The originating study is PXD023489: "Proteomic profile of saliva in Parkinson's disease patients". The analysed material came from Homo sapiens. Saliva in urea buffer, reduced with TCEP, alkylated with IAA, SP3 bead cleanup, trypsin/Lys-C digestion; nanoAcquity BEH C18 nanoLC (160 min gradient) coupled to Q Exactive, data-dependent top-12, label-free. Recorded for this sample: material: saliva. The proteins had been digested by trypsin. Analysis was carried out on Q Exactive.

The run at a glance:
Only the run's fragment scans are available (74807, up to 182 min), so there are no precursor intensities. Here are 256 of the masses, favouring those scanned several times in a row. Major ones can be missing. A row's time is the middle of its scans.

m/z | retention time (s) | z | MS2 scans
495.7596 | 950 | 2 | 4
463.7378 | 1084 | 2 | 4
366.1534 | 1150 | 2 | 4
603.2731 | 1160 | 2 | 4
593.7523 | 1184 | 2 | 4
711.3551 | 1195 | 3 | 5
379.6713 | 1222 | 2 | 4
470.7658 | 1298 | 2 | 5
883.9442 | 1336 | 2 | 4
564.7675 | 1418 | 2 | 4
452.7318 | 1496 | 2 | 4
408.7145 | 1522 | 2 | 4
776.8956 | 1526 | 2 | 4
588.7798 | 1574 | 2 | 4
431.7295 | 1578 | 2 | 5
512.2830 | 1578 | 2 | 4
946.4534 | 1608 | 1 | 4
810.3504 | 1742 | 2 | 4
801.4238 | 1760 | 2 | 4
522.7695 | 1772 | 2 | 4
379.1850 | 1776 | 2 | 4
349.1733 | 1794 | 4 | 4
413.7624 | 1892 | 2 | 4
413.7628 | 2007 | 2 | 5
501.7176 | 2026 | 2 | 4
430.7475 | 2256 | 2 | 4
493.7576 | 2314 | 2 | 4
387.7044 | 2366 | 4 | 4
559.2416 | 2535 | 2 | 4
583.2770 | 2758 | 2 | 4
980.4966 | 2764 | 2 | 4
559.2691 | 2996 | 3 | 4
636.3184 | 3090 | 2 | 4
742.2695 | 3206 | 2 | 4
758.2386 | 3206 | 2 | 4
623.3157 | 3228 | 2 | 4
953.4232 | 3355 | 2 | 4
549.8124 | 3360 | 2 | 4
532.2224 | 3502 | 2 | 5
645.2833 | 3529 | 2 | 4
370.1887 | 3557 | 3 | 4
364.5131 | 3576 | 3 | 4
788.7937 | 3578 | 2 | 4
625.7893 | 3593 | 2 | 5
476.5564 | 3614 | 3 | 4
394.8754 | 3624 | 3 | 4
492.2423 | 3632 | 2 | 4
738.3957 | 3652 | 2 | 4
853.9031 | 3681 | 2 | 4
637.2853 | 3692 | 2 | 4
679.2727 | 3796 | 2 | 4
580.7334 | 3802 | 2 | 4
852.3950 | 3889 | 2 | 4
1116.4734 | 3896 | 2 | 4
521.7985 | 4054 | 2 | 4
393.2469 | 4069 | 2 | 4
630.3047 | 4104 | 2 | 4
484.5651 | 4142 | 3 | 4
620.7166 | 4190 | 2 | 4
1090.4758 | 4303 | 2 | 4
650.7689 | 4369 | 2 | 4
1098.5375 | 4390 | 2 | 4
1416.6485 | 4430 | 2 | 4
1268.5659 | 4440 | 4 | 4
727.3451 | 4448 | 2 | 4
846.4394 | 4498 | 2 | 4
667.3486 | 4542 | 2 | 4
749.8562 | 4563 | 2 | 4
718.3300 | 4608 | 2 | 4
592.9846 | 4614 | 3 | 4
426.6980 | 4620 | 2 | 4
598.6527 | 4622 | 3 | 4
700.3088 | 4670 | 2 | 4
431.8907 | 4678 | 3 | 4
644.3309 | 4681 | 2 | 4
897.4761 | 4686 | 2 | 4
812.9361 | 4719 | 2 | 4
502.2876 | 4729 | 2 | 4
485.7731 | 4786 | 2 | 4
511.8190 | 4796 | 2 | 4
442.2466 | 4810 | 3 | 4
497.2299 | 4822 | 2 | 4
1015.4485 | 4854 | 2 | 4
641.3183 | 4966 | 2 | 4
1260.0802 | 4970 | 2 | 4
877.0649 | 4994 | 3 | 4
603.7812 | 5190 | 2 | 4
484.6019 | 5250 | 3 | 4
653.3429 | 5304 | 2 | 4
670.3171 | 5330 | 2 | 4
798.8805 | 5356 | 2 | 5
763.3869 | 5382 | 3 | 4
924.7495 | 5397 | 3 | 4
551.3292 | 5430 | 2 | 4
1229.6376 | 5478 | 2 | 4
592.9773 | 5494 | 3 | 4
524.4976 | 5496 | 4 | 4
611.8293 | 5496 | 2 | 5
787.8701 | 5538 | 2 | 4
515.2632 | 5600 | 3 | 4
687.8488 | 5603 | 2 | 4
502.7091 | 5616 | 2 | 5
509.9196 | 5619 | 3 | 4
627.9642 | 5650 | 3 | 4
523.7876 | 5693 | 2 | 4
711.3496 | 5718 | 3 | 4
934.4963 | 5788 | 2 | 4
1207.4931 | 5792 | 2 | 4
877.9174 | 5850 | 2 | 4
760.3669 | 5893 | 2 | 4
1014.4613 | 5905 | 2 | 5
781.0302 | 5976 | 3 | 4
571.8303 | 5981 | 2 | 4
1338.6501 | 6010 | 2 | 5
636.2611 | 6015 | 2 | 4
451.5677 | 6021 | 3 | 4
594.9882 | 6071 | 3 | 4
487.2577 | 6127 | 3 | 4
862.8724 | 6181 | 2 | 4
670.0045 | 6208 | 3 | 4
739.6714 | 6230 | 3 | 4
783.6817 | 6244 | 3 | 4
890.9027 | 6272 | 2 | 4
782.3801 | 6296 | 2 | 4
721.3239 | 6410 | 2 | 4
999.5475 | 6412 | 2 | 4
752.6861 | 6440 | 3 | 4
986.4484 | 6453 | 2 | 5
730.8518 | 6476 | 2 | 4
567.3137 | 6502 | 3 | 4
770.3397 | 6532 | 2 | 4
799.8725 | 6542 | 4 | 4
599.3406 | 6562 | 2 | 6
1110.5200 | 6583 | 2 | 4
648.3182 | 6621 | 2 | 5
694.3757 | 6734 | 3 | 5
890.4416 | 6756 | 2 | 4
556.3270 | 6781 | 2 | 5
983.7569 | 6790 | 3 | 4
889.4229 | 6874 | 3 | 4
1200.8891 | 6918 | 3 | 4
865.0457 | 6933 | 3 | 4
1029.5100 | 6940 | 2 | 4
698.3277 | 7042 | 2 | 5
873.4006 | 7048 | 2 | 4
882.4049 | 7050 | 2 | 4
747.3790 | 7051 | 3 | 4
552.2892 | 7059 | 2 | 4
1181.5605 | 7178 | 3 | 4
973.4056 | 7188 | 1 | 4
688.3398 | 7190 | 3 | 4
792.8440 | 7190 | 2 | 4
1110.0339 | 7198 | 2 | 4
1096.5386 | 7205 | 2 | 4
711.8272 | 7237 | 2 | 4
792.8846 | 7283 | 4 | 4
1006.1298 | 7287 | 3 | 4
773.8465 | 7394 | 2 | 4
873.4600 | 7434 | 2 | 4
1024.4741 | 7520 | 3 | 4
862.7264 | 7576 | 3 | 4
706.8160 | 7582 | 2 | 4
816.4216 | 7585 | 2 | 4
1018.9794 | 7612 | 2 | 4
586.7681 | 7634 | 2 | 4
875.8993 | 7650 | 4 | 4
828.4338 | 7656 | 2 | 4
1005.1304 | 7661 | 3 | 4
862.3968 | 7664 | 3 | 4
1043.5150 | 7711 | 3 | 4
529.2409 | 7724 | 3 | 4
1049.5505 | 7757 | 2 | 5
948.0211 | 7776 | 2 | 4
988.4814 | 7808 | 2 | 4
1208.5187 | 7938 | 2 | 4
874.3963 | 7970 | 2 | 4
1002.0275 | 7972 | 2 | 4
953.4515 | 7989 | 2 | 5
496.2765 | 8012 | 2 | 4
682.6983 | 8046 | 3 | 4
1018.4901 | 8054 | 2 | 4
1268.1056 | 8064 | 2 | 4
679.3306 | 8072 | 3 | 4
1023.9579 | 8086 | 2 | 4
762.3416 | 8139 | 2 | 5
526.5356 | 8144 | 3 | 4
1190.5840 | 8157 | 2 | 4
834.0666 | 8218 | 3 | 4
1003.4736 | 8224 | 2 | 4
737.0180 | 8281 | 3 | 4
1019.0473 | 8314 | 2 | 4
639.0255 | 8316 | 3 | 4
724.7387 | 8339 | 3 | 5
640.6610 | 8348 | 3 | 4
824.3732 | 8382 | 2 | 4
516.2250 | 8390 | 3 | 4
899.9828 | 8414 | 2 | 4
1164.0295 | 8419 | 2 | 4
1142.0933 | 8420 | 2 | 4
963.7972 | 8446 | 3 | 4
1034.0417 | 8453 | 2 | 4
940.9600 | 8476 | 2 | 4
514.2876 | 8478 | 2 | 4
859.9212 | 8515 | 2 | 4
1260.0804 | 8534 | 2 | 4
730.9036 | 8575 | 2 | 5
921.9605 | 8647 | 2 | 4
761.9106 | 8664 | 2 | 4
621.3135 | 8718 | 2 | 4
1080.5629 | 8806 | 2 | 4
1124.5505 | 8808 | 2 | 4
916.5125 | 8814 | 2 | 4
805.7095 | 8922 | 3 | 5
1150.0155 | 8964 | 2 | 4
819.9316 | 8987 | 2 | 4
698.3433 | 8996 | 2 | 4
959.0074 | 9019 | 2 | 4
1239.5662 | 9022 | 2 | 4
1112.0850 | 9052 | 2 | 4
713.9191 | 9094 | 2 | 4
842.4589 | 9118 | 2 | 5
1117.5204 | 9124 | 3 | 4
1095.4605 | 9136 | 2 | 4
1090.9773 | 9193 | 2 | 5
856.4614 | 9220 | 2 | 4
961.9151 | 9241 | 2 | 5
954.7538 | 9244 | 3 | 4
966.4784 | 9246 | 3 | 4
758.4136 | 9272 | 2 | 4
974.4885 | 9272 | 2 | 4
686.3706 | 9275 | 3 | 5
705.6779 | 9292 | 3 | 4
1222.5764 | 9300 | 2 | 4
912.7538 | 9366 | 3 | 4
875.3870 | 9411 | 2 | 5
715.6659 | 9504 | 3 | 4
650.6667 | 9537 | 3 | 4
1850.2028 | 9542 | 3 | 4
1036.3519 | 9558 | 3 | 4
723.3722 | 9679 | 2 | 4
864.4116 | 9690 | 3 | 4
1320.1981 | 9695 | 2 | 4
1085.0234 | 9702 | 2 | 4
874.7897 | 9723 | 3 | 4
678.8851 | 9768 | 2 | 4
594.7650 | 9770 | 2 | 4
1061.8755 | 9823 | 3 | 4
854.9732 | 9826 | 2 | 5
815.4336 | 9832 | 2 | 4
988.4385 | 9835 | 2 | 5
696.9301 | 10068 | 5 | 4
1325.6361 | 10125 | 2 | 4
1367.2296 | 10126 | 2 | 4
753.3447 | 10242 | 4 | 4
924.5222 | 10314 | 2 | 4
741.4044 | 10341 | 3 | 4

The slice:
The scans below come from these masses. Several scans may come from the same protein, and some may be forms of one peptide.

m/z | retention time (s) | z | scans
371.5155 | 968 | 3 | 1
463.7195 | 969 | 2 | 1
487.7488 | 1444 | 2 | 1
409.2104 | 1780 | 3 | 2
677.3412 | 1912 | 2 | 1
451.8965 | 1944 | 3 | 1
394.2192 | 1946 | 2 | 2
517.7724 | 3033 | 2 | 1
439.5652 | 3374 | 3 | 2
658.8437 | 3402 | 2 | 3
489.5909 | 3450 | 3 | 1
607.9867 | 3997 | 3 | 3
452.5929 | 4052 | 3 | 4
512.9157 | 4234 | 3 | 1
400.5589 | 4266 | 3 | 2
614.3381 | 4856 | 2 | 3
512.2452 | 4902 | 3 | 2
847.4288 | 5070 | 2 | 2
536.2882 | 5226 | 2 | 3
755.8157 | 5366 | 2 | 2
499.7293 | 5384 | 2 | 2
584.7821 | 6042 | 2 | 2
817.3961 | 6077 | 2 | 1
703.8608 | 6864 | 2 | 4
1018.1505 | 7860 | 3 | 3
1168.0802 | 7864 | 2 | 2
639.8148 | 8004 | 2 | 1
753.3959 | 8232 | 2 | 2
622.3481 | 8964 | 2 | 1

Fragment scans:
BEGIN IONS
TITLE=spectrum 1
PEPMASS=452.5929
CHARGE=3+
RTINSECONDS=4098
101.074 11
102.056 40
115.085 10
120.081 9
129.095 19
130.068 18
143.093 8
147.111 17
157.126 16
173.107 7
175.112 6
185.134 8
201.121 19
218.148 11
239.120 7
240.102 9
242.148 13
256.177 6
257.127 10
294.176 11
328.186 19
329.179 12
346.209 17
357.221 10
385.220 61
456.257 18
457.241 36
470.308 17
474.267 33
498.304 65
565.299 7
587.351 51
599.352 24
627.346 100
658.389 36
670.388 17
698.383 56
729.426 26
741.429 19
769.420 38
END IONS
ID: RVELEAALQQAK (secure, 99%)
Protein: Keratin, type II cytoskeletal 4 (KRT4, P19013) (or a close relative)
Explained peaks: 102.056 = Imm-E | 147.111 = y1 | 201.121 = y2-NH3 | 218.148 = y2 | 242.148 = internal LQ | 256.177 = b2 | 294.176 = y5(2+) | 329.179 = y3-NH3 | 346.209 = y3 | 357.221 = a3 | 385.220 = b3 | 456.257 = y4-H2O | 457.241 = y4-NH3 | 470.308 = a4 | 474.267 = y4 | 498.304 = b4 | 587.351 = y5 | 599.352 = a5 | 627.346 = b5 | 658.389 = y6 | 670.388 = a6 | 698.383 = b6 | 729.426 = y7 | 741.429 = a7 | 769.420 = b7

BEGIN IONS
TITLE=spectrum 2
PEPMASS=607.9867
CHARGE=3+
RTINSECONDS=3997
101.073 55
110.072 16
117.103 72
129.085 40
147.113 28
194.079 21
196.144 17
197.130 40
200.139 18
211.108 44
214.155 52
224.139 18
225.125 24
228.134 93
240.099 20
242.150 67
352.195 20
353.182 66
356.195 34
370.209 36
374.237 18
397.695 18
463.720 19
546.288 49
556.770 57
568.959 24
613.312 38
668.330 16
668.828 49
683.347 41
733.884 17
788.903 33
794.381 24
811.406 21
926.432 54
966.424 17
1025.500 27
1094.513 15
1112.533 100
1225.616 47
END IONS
ID: VQQLQISVDQHGDNLK (secure, 99%)
Protein: Keratin, type II cytoskeletal 4 (KRT4, P19013) (or a close relative)
Explained peaks: 110.072 = Imm-H | 147.113 = y1 | 200.139 = a2 | 211.108 = b2-NH3 | 214.155 = internal QL-CO | 228.134 = b2 | 242.150 = internal QL | 356.195 = b3 | 370.209 = internal QQL | 374.237 = y3 | 397.695 = y7-NH3(2+) | 463.720 = y8(2+) | 546.288 = y5 | 556.770 = y10(2+) | 613.312 = y11(2+) | 668.330 = y12-H2O(2+) | 668.828 = y12-NH3(2+) | 683.347 = y6 | 733.884 = y13(2+) | 788.903 = y14-H2O(2+) | 794.381 = y7-NH3 | 811.406 = y7 | 926.432 = y8 | 1025.500 = y9 | 1094.513 = y10-H2O | 1112.533 = y10 | 1225.616 = y11

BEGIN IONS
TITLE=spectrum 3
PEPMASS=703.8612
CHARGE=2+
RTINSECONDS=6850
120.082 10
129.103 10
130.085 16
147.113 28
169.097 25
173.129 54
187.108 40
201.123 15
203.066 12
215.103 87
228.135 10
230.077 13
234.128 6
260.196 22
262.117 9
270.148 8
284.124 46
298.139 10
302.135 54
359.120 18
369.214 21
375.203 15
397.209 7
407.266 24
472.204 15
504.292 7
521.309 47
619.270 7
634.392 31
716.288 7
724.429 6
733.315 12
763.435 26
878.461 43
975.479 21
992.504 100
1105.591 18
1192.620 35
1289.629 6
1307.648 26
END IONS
ID: VDSLNDEINFLK (secure, 99%)
Protein: Keratin, type II cytoskeletal 4 (KRT4, P19013) (or a close relative)
Explained peaks: 120.082 = Imm-F | 129.103 = y1-H2O | 130.085 = y1-NH3 | 147.113 = y1 | 173.129 = internal SL-CO | 187.108 = a2 | 201.123 = internal SL | 203.066 = internal DS | 215.103 = b2 | 228.135 = internal LN | 230.077 = internal ND | 260.196 = y2 | 262.117 = internal NF | 284.124 = b3-H2O | 302.135 = b3 | 359.120 = internal NDE | 375.203 = internal INF | 397.209 = b4-H2O | 407.266 = y3 | 472.204 = internal LNDE | 521.309 = y4 | 634.392 = y5 | 763.435 = y6 | 878.461 = y7 | 975.479 = y8-NH3 | 992.504 = y8 | 1105.591 = y9 | 1192.620 = y10 | 1289.629 = y11-H2O | 1307.648 = y11

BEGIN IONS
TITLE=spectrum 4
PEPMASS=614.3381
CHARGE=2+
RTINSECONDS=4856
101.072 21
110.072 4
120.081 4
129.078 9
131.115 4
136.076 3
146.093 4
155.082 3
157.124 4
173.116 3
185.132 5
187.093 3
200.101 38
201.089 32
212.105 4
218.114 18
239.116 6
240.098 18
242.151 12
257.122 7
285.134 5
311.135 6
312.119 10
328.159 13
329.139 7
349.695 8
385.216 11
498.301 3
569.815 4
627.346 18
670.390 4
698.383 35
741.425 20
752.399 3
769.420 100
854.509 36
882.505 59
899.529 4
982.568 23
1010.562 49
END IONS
Compared with scan 1, this peptide measures about 128.10 Da lighter. Shared peaks include scan 1's b3, b4, b5, b6 and b7. Moved by the same mass: that scan's y3 to 218.114 (y2 here).
ID: RVELEAALQQA (secure, 99%)
Protein: Keratin, type II cytoskeletal 4 (KRT4, P19013) (or a close relative)
Explained peaks: 101.072 = Imm-Q | 200.101 = y2-H2O | 201.089 = y2-NH3 | 218.114 = y2 | 242.151 = internal LQ | 257.122 = internal QQ | 349.695 = b6(2+) | 385.216 = b3 | 498.301 = b4 | 569.815 = b10(2+) | 627.346 = b5 | 670.390 = a6 | 698.383 = b6 | 741.425 = a7 | 752.399 = b7-NH3 | 769.420 = b7 | 854.509 = a8 | 882.505 = b8 | 982.568 = a9 | 1010.562 = b9

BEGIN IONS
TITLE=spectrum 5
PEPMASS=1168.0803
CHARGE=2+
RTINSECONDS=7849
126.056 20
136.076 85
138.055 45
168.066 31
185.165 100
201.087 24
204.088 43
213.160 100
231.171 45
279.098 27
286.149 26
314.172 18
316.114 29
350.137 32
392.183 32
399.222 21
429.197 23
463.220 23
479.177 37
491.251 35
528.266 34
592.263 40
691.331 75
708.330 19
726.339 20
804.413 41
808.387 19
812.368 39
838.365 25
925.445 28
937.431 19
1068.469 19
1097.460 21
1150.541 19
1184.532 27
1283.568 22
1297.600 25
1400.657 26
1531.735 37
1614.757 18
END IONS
ID: VLYDAELSQMQTHVSDTSVVL (probable, 90%)
Protein: Keratin, type II cytoskeletal 4 (KRT4, P19013) (or a close relative)
Explained peaks: 136.076 = Imm-Y | 185.165 = a2 | 201.087 = internal AE | 213.160 = b2 | 231.171 = y2 | 279.098 = internal YD | 314.172 = internal AEL | 316.114 = internal DAE | 350.137 = internal YDA | 392.183 = internal LYD | 429.197 = internal DAEL | 463.220 = internal LYDA | 479.177 = internal YDAE | 491.251 = b4 | 691.331 = b6 | 804.413 = b7 | 808.387 = b14(2+) | 1150.541 = b10 | 1531.735 = y14

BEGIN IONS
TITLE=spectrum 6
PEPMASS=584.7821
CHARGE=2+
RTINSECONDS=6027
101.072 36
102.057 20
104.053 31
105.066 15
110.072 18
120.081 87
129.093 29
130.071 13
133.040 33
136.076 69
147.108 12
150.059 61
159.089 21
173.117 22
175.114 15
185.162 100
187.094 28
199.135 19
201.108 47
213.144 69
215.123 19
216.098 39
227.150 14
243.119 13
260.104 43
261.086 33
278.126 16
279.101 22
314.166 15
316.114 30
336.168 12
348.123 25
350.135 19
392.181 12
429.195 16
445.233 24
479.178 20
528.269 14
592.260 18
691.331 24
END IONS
ID: VLYDAELSQM (uncertain, 60%) / something unlisted (uncertain, 40%)
Protein: Keratin, type II cytoskeletal 4 (KRT4, P19013) (or a close relative), if the peptide is right
Explained peaks: 101.072 = Imm-Q | 104.053 = Imm-M | 136.076 = Imm-Y | 150.059 = y1 | 185.162 = a2 | 260.104 = y2-H2O | 261.086 = y2-NH3 | 316.114 = internal DAE | 348.123 = y3-NH3 | 350.135 = internal YDA | 392.181 = internal LYD | 429.195 = internal DAEL | 479.178 = internal YDAE | 691.331 = b6

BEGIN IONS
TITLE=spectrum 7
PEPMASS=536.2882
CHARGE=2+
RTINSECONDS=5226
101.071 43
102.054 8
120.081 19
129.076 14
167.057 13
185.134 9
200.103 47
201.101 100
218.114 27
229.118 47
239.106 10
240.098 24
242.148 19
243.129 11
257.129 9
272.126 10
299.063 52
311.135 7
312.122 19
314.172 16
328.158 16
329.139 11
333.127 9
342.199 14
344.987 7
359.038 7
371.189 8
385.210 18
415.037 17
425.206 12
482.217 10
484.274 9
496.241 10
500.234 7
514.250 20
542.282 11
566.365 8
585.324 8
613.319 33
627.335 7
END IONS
Relative to scan 4, this peptide measures about 156.10 Da lighter. Shared peaks include scan 4's y2. Shifted by that mass: that scan's b3 to 229.118 (b2 here), b4 to 342.199 (b3 here), b6 to 542.282 (b5 here), b7 to 613.319 (b6 here).
ID: VELEAALQQA (secure, 99%)
Protein: Keratin, type II cytoskeletal 4 (KRT4, P19013) (or a close relative)
Explained peaks: 101.071 = Imm-Q | 102.054 = Imm-E | 200.103 = y2-H2O | 218.114 = y2 | 229.118 = b2 | 342.199 = b3 | 542.282 = b5 | 585.324 = a6 | 613.319 = b6

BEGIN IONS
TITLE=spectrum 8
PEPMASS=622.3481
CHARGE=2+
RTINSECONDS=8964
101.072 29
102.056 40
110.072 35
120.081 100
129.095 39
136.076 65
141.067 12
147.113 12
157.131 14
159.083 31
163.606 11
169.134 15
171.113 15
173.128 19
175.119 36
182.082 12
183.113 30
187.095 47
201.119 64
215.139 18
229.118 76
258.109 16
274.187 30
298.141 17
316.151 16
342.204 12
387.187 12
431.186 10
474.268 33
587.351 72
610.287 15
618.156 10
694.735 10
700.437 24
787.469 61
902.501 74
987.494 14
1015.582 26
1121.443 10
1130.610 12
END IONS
ID: LDLDSIIAEVR (secure, 99%)
Protein: Keratin, type II cytoskeletal 4 (KRT4, P19013) (or a close relative)
Explained peaks: 102.056 = Imm-E | 175.119 = y1 | 229.118 = b2 | 274.187 = y2 | 298.141 = internal LDS-H2O | 316.151 = internal LDS | 342.204 = b3 | 474.268 = y4 | 587.351 = y5 | 700.437 = y6 | 787.469 = y7 | 902.501 = y8 | 1015.582 = y9 | 1130.610 = y10

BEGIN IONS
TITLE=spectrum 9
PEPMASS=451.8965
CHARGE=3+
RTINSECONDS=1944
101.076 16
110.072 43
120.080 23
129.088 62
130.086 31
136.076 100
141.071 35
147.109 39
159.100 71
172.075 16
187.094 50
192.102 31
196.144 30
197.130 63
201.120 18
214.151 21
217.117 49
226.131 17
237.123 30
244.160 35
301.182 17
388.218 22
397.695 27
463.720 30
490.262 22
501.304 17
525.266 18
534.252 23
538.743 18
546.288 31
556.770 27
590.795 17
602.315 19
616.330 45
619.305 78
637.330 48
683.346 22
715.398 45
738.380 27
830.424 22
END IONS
Against scan 2, the neutral mass is about 468.27 Da lighter. The peaks in common include scan 2's y5, y6, y8(2+) and y10(2+).
ID: QISVDQHGDNLK (probable, 85%) / something unlisted (outside chance, 15%)
Protein: Keratin, type II cytoskeletal 4 (KRT4, P19013) (or a close relative)
Explained peaks: 110.072 = Imm-H | 130.086 = y1-NH3 | 214.151 = a2 | 301.182 = a3 | 397.695 = y7-NH3(2+) | 463.720 = y8(2+) | 525.266 = b5-H2O | 538.743 = b10-H2O(2+) | 546.288 = y5 | 556.770 = y10(2+) | 683.346 = y6

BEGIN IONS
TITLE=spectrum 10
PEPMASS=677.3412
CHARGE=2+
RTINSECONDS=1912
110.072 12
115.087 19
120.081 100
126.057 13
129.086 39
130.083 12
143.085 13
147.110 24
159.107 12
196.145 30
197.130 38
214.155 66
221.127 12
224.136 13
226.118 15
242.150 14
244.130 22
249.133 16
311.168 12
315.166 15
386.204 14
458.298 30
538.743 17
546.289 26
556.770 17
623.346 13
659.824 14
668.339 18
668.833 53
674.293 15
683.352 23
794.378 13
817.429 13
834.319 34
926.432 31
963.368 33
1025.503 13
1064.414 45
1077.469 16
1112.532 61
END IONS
The same neutral mass as scan 9, at another charge. Recurring here: that scan's y5, y6 and y10(2+).
ID: QISVDQHGDNLK (secure, 99%)
Protein: Keratin, type II cytoskeletal 4 (KRT4, P19013) (or a close relative)
Explained peaks: 110.072 = Imm-H | 147.110 = y1 | 214.155 = a2 | 224.136 = b2-H2O | 242.150 = b2 | 311.168 = b3-H2O | 538.743 = b10-H2O(2+) | 546.289 = y5 | 556.770 = y10(2+) | 668.339 = p-H2O(2+) | 668.833 = p-NH3(2+) | 683.352 = y6 | 794.378 = y7-NH3 | 926.432 = y8 | 1025.503 = y9 | 1077.469 = b10-NH3 | 1112.532 = y10

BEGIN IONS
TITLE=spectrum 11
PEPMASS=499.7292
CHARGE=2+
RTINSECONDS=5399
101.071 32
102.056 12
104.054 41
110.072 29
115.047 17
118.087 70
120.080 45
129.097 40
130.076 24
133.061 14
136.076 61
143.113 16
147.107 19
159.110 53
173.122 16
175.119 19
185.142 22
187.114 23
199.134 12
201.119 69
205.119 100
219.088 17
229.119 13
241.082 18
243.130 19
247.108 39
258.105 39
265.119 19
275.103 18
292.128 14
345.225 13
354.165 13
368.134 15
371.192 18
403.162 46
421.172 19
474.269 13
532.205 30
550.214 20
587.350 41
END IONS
ID: EYQELMSV (secure, 98%)
Protein: Keratin, type II cytoskeletal 4 (KRT4, P19013) (or a close relative)
Explained peaks: 101.071 = Imm-Q | 102.056 = a1 | 104.054 = Imm-M | 118.087 = y1 | 136.076 = Imm-Y | 205.119 = y2 | 265.119 = a2 | 275.103 = b2-H2O | 371.192 = internal QEL | 403.162 = b3-H2O | 421.172 = b3 | 532.205 = b4-H2O | 550.214 = b4

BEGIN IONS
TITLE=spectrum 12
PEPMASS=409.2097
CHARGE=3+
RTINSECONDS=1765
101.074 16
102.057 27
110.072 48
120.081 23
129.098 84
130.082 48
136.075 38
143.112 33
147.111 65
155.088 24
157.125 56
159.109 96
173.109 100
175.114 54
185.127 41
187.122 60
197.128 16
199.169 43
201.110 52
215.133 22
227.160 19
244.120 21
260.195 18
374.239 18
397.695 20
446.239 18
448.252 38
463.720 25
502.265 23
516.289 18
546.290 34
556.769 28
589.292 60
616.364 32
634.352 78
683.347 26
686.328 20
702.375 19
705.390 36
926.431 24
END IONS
Relative to scan 9, the neutral mass is about 128.06 Da lighter. The peaks in common include scan 9's y5, y6, y8(2+) and y10(2+).
ID: ISVDQHGDNLK (secure, 99%)
Protein: Keratin, type II cytoskeletal 4 (KRT4, P19013) (or a close relative)
Explained peaks: 110.072 = Imm-H | 147.111 = y1 | 260.195 = y2 | 374.239 = y3 | 397.695 = y7-NH3(2+) | 463.720 = y8(2+) | 546.290 = y5 | 556.769 = y10(2+) | 683.347 = y6 | 926.431 = y8

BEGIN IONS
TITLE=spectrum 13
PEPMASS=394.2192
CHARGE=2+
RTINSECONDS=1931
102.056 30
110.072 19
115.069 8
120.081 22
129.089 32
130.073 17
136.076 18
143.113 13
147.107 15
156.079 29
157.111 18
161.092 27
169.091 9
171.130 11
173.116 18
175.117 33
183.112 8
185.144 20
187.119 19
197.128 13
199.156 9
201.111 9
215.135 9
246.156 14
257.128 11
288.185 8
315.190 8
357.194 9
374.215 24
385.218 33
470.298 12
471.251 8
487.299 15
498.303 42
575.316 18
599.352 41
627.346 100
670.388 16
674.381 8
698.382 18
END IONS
Relative to scan 4, the neutral mass is about 440.24 Da lighter. Recurring here: scan 4's b3, b4, b5 and b6.
ID: RVELEAA (probable, 90%)
Protein: Keratin, type II cytoskeletal 4 (KRT4, P19013) (or a close relative)
Explained peaks: 102.056 = Imm-E | 161.092 = y2 | 385.218 = b3 | 498.303 = b4 | 599.352 = a5 | 627.346 = b5 | 670.388 = a6 | 698.382 = b6

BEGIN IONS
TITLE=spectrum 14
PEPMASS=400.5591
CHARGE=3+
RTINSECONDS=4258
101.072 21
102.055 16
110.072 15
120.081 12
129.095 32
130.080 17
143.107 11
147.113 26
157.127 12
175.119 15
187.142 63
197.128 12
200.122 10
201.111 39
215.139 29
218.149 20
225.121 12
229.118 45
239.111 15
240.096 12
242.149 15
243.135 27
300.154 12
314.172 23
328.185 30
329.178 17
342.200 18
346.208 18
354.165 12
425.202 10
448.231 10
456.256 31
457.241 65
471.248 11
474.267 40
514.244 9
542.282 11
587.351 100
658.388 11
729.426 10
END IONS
Compared with scan 7, the neutral mass is about 128.09 Da heavier. Recurring here: that scan's b2, b3 and b5. Shifted by that mass: that scan's y2 to 346.208 (y3 here).
ID: VELEAALQQAK (secure, 99%)
Protein: Keratin, type II cytoskeletal 4 (KRT4, P19013) (or a close relative)
Explained peaks: 101.072 = Imm-Q | 102.055 = Imm-E | 147.113 = y1 | 215.139 = internal EL-CO | 218.149 = y2 | 225.121 = internal EL-H2O | 229.118 = b2 | 242.149 = internal LQ | 243.135 = internal EL | 314.172 = internal LEA | 329.178 = y3-NH3 | 342.200 = b3 | 346.208 = y3 | 456.256 = y4-H2O | 457.241 = y4-NH3 | 471.248 = b4 | 474.267 = y4 | 542.282 = b5 | 587.351 = y5 | 658.388 = y6 | 729.426 = y7

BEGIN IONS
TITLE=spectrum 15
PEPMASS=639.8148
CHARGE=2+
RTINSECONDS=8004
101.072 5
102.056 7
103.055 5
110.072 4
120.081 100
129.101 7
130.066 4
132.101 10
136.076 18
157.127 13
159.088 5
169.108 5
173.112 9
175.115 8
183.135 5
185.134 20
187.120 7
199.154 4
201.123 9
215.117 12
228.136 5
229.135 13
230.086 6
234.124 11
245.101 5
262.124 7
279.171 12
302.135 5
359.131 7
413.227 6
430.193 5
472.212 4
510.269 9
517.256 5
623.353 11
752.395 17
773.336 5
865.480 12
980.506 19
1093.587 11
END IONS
Relative to scan 3, this peptide measures about 128.09 Da lighter. The peaks in common include scan 3's b3. Shifted by that mass: scan 3's y2 to 132.101 (y1 here), y3 to 279.171 (y2 here).
ID: VDSLNDEINFL (favoured, 70%) / something unlisted (outside chance, 30%)
Protein: Keratin, type II cytoskeletal 4 (KRT4, P19013) (or a close relative), if the peptide is right
Explained peaks: 102.056 = Imm-E | 120.081 = Imm-F | 132.101 = y1 | 279.171 = y2 | 302.135 = b3 | 430.193 = internal DSLN | 773.336 = b7

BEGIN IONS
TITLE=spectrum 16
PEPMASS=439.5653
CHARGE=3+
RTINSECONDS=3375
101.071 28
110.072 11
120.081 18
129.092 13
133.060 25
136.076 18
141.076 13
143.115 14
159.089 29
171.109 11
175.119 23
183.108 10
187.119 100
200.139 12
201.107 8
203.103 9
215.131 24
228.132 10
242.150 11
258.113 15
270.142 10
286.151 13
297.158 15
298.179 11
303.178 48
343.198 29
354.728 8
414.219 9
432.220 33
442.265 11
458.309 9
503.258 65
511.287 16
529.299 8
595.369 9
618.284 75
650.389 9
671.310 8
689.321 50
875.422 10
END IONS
ID: TLQVSVADAEQR (secure, 99%)
Protein: Keratin, type II cytoskeletal 4 (KRT4, P19013) (or a close relative)
Explained peaks: 101.071 = Imm-Q | 175.119 = y1 | 242.150 = internal LQ | 286.151 = y2-NH3 | 303.178 = y2 | 343.198 = b3 | 432.220 = y3 | 442.265 = b4 | 503.258 = y4 | 511.287 = b5-H2O | 529.299 = b5 | 618.284 = y5 | 671.310 = y6-H2O | 689.321 = y6 | 875.422 = y8

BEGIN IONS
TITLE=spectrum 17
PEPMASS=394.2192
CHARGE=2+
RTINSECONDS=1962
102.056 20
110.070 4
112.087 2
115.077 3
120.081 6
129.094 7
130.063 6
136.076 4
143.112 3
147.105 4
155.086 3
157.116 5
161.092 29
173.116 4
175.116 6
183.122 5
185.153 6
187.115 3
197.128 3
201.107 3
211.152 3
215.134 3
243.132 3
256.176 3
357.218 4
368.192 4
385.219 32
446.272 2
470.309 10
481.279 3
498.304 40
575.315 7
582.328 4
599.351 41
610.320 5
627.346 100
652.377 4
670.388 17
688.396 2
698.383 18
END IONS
Same precursor as scan 13. Shared peaks include scan 13's b3, b4, b5, b6 and y2.
ID: RVELEAA (probable, 95%)
Protein: Keratin, type II cytoskeletal 4 (KRT4, P19013) (or a close relative)
Explained peaks: 102.056 = Imm-E | 112.087 = Imm-R-NH3 | 161.092 = y2 | 243.132 = internal EL | 256.176 = b2 | 368.192 = b3-NH3 | 385.219 = b3 | 470.309 = a4 | 481.279 = b4-NH3 | 498.304 = b4 | 599.351 = a5 | 610.320 = b5-NH3 | 627.346 = b5 | 670.388 = a6 | 698.383 = b6

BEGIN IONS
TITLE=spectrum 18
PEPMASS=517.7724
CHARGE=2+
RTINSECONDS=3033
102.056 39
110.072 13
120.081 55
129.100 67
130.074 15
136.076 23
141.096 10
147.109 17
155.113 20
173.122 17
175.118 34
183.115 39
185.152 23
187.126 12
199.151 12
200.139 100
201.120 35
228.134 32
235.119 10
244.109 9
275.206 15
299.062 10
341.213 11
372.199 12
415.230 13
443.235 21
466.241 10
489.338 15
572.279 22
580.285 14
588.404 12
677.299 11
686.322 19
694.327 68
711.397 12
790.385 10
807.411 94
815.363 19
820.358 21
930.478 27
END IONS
ID: NLLNNYQR (secure, 99%)
Protein: Uridylate-specific endoribonuclease (ENDOU, P21128)
Explained peaks: 136.076 = Imm-Y | 175.118 = y1 | 200.139 = a2 | 228.134 = b2 | 466.241 = y3 | 580.285 = y4 | 677.299 = y5-NH3 | 694.327 = y5 | 790.385 = y6-NH3 | 807.411 = y6

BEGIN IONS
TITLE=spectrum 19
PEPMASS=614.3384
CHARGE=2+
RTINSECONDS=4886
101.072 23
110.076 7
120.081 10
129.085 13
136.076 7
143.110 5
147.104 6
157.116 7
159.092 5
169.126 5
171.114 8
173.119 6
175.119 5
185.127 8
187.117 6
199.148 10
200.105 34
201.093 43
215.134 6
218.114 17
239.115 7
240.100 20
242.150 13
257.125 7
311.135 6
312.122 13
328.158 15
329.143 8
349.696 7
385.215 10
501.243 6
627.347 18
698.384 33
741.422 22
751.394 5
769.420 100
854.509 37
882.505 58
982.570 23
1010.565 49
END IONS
The same precursor as scan 4. The peaks in common include scan 4's b5, b6, b6(2+), b7, b8, b9 and y2.
ID: RVELEAALQQA (secure, 99%)
Protein: Keratin, type II cytoskeletal 4 (KRT4, P19013) (or a close relative)
Explained peaks: 101.072 = Imm-Q | 185.127 = internal AL | 200.105 = y2-H2O | 218.114 = y2 | 242.150 = internal LQ | 257.125 = internal QQ | 329.143 = y3-NH3 | 349.696 = b6(2+) | 627.347 = b5 | 698.384 = b6 | 741.422 = a7 | 769.420 = b7 | 854.509 = a8 | 882.505 = b8 | 982.570 = a9 | 1010.565 = b9

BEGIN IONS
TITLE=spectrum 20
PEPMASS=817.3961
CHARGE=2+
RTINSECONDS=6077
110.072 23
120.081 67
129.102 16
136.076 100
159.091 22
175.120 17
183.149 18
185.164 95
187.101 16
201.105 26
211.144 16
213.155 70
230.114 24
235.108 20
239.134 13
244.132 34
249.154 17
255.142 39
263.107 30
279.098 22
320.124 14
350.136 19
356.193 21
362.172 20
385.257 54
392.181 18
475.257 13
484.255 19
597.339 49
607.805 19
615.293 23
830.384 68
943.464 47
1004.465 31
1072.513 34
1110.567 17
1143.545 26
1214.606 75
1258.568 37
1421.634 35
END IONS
ID: VLYDAELSQMQTHV (secure, 99%)
Protein: Keratin, type II cytoskeletal 4 (KRT4, P19013) (or a close relative)
Explained peaks: 110.072 = Imm-H | 136.076 = Imm-Y | 185.164 = a2 | 230.114 = internal QT | 255.142 = y2 | 279.098 = internal YD | 350.136 = internal YDA | 356.193 = y3 | 392.181 = internal LYD | 484.255 = y4 | 615.293 = y5 | 830.384 = y7 | 943.464 = y8 | 1072.513 = y9 | 1143.545 = y10 | 1258.568 = y11 | 1421.634 = y12

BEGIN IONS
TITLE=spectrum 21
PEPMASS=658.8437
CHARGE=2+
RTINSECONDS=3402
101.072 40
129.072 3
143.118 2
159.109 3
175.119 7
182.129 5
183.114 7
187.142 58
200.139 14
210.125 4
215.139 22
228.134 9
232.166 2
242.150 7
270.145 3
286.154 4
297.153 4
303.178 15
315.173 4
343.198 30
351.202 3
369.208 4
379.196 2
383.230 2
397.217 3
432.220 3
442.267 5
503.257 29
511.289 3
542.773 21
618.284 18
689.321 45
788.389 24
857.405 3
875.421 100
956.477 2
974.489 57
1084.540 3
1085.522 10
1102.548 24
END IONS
Same neutral mass as scan 16, at another charge and at about the same time. Recurring here: scan 16's b4, y1, y2, y3, y4, y5, y6 and y8.
ID: TLQVSVADAEQR (secure, 99%)
Protein: Keratin, type II cytoskeletal 4 (KRT4, P19013) (or a close relative)
Explained peaks: 101.072 = Imm-Q | 175.119 = y1 | 187.142 = a2 | 200.139 = internal QV-CO | 215.139 = b2 | 228.134 = internal QV | 242.150 = internal LQ | 286.154 = y2-NH3 | 303.178 = y2 | 343.198 = b3 | 432.220 = y3 | 442.267 = b4 | 503.257 = y4 | 511.289 = b5-H2O | 542.773 = y10-H2O(2+) | 618.284 = y5 | 689.321 = y6 | 788.389 = y7 | 857.405 = y8-H2O | 875.421 = y8 | 956.477 = y9-H2O | 974.489 = y9 | 1084.540 = y10-H2O | 1085.522 = y10-NH3 | 1102.548 = y10

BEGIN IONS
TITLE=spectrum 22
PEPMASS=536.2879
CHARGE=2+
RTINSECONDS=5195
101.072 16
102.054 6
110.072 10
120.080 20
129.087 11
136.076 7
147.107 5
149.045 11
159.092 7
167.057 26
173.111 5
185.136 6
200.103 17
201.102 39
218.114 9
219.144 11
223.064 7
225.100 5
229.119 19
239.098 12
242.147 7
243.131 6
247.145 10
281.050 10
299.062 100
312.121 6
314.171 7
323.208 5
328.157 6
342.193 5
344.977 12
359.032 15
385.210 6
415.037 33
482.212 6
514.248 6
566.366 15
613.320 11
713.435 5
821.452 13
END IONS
The same precursor as scan 7. Shared peaks include that scan's b2, b6 and y2.
ID: VELEAALQQA (favoured, 75%) / something unlisted (outside chance, 25%)
Protein: Keratin, type II cytoskeletal 4 (KRT4, P19013) (or a close relative), if the peptide is right
Explained peaks: 101.072 = Imm-Q | 102.054 = Imm-E | 200.103 = y2-H2O | 218.114 = y2 | 229.119 = b2 | 613.320 = b6

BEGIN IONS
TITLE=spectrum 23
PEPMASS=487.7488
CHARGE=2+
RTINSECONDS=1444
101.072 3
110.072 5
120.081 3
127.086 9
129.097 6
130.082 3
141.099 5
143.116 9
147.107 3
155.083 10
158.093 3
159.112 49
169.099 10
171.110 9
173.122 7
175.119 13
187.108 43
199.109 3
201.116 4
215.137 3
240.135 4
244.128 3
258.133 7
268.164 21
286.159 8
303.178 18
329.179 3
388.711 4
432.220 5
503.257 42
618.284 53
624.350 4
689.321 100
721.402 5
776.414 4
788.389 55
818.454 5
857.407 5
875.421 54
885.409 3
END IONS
Relative to scan 21, this peptide measures about 342.19 Da lighter. Recurring here: scan 21's y1, y2, y3, y4, y5, y6, y7 and y8.
ID: VSVADAEQR (secure, 99%)
Protein: Keratin, type II cytoskeletal 4 (KRT4, P19013) (or a close relative)
Explained peaks: 101.072 = Imm-Q | 158.093 = y1-NH3 | 159.112 = a2 | 169.099 = b2-H2O | 175.119 = y1 | 187.108 = b2 | 268.164 = b3-H2O | 303.178 = y2 | 432.220 = y3 | 503.257 = y4 | 618.284 = y5 | 689.321 = y6 | 788.389 = y7 | 857.407 = y8-H2O | 875.421 = y8

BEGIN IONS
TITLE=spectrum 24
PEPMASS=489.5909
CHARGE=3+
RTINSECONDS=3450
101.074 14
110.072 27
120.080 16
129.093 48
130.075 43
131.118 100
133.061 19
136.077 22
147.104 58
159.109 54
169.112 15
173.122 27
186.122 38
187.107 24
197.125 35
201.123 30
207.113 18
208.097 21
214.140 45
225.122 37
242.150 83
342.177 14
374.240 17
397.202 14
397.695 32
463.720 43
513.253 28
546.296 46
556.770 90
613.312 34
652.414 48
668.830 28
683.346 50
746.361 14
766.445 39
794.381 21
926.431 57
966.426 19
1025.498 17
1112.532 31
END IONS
Relative to scan 10, the neutral mass is about 113.08 Da heavier. Recurring here: scan 10's y6, y8, y9, y10 and y10(2+).
ID: LQISVDQHGDNLK (secure, 99%)
Protein: Keratin, type II cytoskeletal 4 (KRT4, P19013) (or a close relative)
Explained peaks: 110.072 = Imm-H | 187.107 = internal SV | 201.123 = internal IS | 225.122 = b2-NH3 | 242.150 = b2 | 342.177 = y6(2+) | 374.240 = y3 | 397.202 = y7-H2O(2+) | 397.695 = y7-NH3(2+) | 463.720 = y8(2+) | 513.253 = y9(2+) | 556.770 = y10(2+) | 613.312 = y11(2+) | 668.830 = y12-NH3(2+) | 683.346 = y6 | 794.381 = y7-NH3 | 926.431 = y8 | 1025.498 = y9 | 1112.532 = y10

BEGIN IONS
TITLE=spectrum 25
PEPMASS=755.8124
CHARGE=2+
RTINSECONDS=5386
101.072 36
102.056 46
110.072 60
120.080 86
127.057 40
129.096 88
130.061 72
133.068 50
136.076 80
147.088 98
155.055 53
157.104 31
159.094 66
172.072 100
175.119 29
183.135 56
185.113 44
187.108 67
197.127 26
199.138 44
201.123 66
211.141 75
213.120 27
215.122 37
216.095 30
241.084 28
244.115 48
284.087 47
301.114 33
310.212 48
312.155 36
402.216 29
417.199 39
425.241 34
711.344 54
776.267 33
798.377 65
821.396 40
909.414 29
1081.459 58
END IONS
ID: GNEEGDSSGFEHVF (favoured, 75%) / something unlisted (outside chance, 25%)
Protein: Uridylate-specific endoribonuclease (ENDOU, P21128), if the peptide is right
Explained peaks: 102.056 = Imm-E | 110.072 = Imm-H | 120.080 = Imm-F | 172.072 = b2 | 284.087 = b3-NH3 | 301.114 = b3 | 402.216 = y3 | 776.267 = b8 | 909.414 = y8 | 1081.459 = y10

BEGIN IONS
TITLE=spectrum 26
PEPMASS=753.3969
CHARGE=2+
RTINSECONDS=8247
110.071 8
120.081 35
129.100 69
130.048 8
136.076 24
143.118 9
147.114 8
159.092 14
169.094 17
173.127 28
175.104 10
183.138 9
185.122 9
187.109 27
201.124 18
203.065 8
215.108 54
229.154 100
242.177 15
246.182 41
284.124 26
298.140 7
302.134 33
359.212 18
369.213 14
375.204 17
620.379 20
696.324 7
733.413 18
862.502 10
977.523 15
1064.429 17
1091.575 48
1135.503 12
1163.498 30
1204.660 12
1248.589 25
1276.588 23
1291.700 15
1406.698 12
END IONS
Compared with scan 3, the neutral mass is about 99.07 Da heavier. The peaks in common include scan 3's b3. Moved by the same mass: scan 3's y1 to 246.182 (y2 here), y4 to 620.379 (y5 here), y6 to 862.502 (y7 here), y7 to 977.523 (y8 here), y8 to 1091.575 (y9 here).
ID: VDSLNDEINFLKV (secure, 99%)
Protein: Keratin, type II cytoskeletal 4 (KRT4, P19013) (or a close relative)
Explained peaks: 120.081 = Imm-F | 173.127 = internal SL-CO | 187.109 = a2 | 201.124 = internal SL | 203.065 = internal DS | 229.154 = y2-NH3 | 246.182 = y2 | 284.124 = b3-H2O | 302.134 = b3 | 375.204 = internal INF | 620.379 = y5 | 862.502 = y7 | 977.523 = y8 | 1091.575 = y9 | 1204.660 = y10 | 1291.700 = y11 | 1406.698 = y12

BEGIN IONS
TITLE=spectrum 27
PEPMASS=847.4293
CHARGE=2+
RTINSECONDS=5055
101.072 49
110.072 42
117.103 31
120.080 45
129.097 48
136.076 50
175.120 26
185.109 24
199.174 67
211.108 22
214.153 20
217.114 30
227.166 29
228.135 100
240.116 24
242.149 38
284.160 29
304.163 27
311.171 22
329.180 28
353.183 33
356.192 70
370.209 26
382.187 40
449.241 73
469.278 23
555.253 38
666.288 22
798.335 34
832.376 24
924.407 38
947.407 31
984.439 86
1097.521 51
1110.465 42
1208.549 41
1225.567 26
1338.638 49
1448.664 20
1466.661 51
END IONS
Relative to scan 2, the neutral mass is about 128.09 Da lighter. The peaks in common include scan 2's b2 and b3. Moved by the same mass: that scan's y6 to 555.253 (y5 here), y8 to 798.335 (y7 here), y10 to 984.439 (y9 here), y11 to 1097.521 (y10 here).
ID: VQQLQISVDQHGDNL (secure, 99%)
Protein: Keratin, type II cytoskeletal 4 (KRT4, P19013) (or a close relative)
Explained peaks: 101.072 = Imm-Q | 110.072 = Imm-H | 211.108 = b2-NH3 | 228.135 = b2 | 311.171 = internal QIS-H2O | 329.180 = internal QIS | 356.192 = b3 | 370.209 = internal QQL | 469.278 = b4 | 555.253 = y5 | 666.288 = y6-NH3 | 798.335 = y7 | 984.439 = y9 | 1097.521 = y10 | 1208.549 = y11-NH3 | 1225.567 = y11

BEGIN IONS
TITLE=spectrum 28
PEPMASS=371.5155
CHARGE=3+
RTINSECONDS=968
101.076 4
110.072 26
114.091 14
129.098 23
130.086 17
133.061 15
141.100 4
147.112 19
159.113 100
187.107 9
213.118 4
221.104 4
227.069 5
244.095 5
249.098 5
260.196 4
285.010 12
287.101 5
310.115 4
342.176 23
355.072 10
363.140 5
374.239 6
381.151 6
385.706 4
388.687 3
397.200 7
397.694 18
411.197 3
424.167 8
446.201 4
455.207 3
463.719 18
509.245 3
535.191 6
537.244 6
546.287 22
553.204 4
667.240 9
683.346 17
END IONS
Relative to scan 12, this peptide measures about 113.08 Da lighter. Recurring here: that scan's y1, y2, y3, y5, y6 and y8(2+).
ID: SVDQHGDNLK (secure, 99%)
Protein: Keratin, type II cytoskeletal 4 (KRT4, P19013) (or a close relative)
Explained peaks: 110.072 = Imm-H | 130.086 = y1-NH3 | 147.112 = y1 | 159.113 = a2 | 187.107 = b2 | 260.196 = y2 | 287.101 = internal GDN | 310.115 = internal HGD | 342.176 = y6(2+) | 374.239 = y3 | 381.151 = internal DQH | 397.200 = y7-H2O(2+) | 397.694 = y7-NH3(2+) | 455.207 = y8-NH3(2+) | 463.719 = y8(2+) | 546.287 = y5 | 683.346 = y6

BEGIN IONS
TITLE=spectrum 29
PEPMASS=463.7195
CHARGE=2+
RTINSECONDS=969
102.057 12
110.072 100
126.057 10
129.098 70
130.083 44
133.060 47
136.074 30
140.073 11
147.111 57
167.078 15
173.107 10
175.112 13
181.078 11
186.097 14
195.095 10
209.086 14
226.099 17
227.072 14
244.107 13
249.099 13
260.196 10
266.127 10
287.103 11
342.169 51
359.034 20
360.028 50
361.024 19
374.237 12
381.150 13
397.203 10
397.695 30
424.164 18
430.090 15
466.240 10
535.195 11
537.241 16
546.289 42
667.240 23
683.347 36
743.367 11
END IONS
Against scan 28, the neutral mass is about 186.10 Da lighter. Shared peaks include that scan's y1, y2, y3, y5 and y6.
ID: DQHGDNLK (secure, 99%)
Protein: Keratin, type II cytoskeletal 4 (KRT4, P19013) (or a close relative)
Explained peaks: 110.072 = Imm-H | 147.111 = y1 | 260.196 = y2 | 374.237 = y3 | 381.150 = b3 | 397.203 = y7-H2O(2+) | 397.695 = y7-NH3(2+) | 535.195 = b5-H2O | 546.289 = y5 | 667.240 = b6 | 683.347 = y6

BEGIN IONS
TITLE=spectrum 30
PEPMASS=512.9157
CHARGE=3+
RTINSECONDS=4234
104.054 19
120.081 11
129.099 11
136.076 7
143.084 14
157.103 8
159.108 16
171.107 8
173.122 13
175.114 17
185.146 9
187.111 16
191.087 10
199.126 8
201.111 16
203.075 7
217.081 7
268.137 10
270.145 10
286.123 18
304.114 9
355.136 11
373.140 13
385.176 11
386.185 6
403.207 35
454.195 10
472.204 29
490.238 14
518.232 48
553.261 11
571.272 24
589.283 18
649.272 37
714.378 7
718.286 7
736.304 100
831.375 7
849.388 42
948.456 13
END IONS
ID: VSDTSVVLSMDNNR (secure, 99%)
Protein: Keratin, type II cytoskeletal 4 (KRT4, P19013) (or a close relative)
Explained peaks: 104.054 = Imm-M | 217.081 = internal DT | 304.114 = internal SDT | 385.176 = b4-H2O | 403.207 = y3 | 472.204 = b5-H2O | 518.232 = y4 | 571.272 = b6-H2O | 589.283 = b6 | 649.272 = y5 | 736.304 = y6 | 831.375 = y7-H2O | 849.388 = y7 | 948.456 = y8

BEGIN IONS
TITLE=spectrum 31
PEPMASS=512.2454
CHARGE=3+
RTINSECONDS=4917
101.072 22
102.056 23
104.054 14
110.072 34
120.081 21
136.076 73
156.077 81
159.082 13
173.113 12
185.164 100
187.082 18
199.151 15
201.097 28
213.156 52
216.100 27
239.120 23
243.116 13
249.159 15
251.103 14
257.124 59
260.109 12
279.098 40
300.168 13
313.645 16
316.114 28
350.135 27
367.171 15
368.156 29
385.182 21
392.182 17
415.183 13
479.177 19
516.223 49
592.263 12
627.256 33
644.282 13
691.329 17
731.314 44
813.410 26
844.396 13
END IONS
Relative to scan 20, this peptide measures about 99.06 Da lighter. Moved by the same mass: that scan's y2 to 156.077 (y1 here), y3 to 257.124 (y2 here), y4 to 385.182 (y3 here), y5 to 516.223 (y4 here), y7 to 731.314 (y6 here).
ID: VLYDAELSQMQTH (secure, 99%)
Protein: Keratin, type II cytoskeletal 4 (KRT4, P19013) (or a close relative)
Explained peaks: 101.072 = Imm-Q | 102.056 = Imm-E | 104.054 = Imm-M | 110.072 = Imm-H | 136.076 = Imm-Y | 156.077 = y1 | 185.164 = a2 | 216.100 = internal SQ | 251.103 = internal YD-CO | 257.124 = y2 | 279.098 = internal YD | 316.114 = internal DAE | 350.135 = internal YDA | 367.171 = y3-H2O | 368.156 = y3-NH3 | 385.182 = y3 | 392.182 = internal LYD | 479.177 = internal YDAE | 516.223 = y4 | 627.256 = y5-NH3 | 644.282 = y5 | 691.329 = b6 | 731.314 = y6 | 844.396 = y7

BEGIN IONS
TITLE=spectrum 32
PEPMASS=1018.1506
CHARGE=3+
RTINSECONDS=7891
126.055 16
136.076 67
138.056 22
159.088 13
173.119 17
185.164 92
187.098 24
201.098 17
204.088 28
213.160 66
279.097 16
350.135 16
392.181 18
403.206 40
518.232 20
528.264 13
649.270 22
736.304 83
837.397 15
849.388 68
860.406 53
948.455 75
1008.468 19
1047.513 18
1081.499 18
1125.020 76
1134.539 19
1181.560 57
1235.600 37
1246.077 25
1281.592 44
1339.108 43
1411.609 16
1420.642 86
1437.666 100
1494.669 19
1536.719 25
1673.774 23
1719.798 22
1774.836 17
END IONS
Compared with scan 30, this peptide measures about 1515.70 Da heavier. Recurring here: that scan's y3, y4, y5, y6, y7 and y8.
ID: VLYDAELSQMQTHVSDTSVVLSMDNNR (secure, 99%)
Protein: Keratin, type II cytoskeletal 4 (KRT4, P19013) (or a close relative)
Explained peaks: 136.076 = Imm-Y | 185.164 = a2 | 213.160 = b2 | 279.097 = internal YD | 350.135 = internal YDA | 392.181 = internal LYD | 403.206 = y3 | 518.232 = y4 | 649.270 = y5 | 736.304 = y6 | 837.397 = y15(2+) | 849.388 = y7 | 948.455 = y8 | 1008.468 = y18-H2O(2+) | 1047.513 = y9 | 1081.499 = y19(2+) | 1125.020 = y20(2+) | 1134.539 = y10 | 1181.560 = y21(2+) | 1235.600 = y11 | 1246.077 = y22(2+) | 1281.592 = y23(2+) | 1339.108 = y24(2+) | 1420.642 = y25(2+) | 1437.666 = y13 | 1536.719 = y14 | 1673.774 = y15 | 1774.836 = y16

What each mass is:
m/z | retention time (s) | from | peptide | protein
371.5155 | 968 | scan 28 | SVDQHGDNLK | KRT4 (or a close relative)
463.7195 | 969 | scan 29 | DQHGDNLK | KRT4 (or a close relative)
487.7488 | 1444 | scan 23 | VSVADAEQR | KRT4 (or a close relative)
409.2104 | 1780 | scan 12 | ISVDQHGDNLK | KRT4 (or a close relative)
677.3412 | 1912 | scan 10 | QISVDQHGDNLK | KRT4 (or a close relative)
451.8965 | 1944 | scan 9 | QISVDQHGDNLK | KRT4 (or a close relative)
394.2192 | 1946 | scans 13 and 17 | RVELEAA | KRT4 (or a close relative)
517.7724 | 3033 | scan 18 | NLLNNYQR | ENDOU
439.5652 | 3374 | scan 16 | TLQVSVADAEQR | KRT4 (or a close relative)
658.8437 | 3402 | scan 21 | TLQVSVADAEQR | KRT4 (or a close relative)
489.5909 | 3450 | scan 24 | LQISVDQHGDNLK | KRT4 (or a close relative)
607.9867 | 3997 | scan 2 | VQQLQISVDQHGDNLK | KRT4 (or a close relative)
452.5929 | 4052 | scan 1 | RVELEAALQQAK | KRT4 (or a close relative)
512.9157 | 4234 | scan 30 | VSDTSVVLSMDNNR | KRT4 (or a close relative)
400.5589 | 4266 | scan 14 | VELEAALQQAK | KRT4 (or a close relative)
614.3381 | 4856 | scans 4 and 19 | RVELEAALQQA | KRT4 (or a close relative)
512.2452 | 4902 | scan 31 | VLYDAELSQMQTH | KRT4 (or a close relative)
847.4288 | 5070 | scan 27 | VQQLQISVDQHGDNL | KRT4 (or a close relative)
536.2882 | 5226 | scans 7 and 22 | VELEAALQQA | KRT4 (or a close relative)
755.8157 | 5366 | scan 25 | GNEEGDSSGFEHVF (uncertain) | ENDOU, if the peptide is right
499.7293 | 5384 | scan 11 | EYQELMSV | KRT4 (or a close relative)
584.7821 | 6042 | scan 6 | VLYDAELSQM (uncertain) | KRT4 (or a close relative), if the peptide is right
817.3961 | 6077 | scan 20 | VLYDAELSQMQTHV | KRT4 (or a close relative)
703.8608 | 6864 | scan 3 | VDSLNDEINFLK | KRT4 (or a close relative)
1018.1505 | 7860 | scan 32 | VLYDAELSQMQTHVSDTSVVLSMDNNR | KRT4 (or a close relative)
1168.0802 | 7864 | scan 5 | VLYDAELSQMQTHVSDTSVVL | KRT4 (or a close relative)
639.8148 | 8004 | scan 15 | VDSLNDEINFL (uncertain) | KRT4 (or a close relative), if the peptide is right
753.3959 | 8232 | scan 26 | VDSLNDEINFLKV | KRT4 (or a close relative)
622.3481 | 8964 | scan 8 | LDLDSIIAEVR | KRT4 (or a close relative)

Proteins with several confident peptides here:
- Scans 1, 2, 3, 4, 5, 7, 8, 9, 10, 11, 12, 13, 14, 16, 17, 19, 20, 21, 23, 24, 26, 27, 28, 29, 30, 31 and 32: 23 peptides of Keratin, type II cytoskeletal 4 (KRT4, P19013). These scans cover residues 262-300, 302-312, 334-349, 378-389, 401-412 and 421-428 of its 520 residues. 3 of the peptides could also come from a close relative. Scans 6, 15 and 22 may belong here too.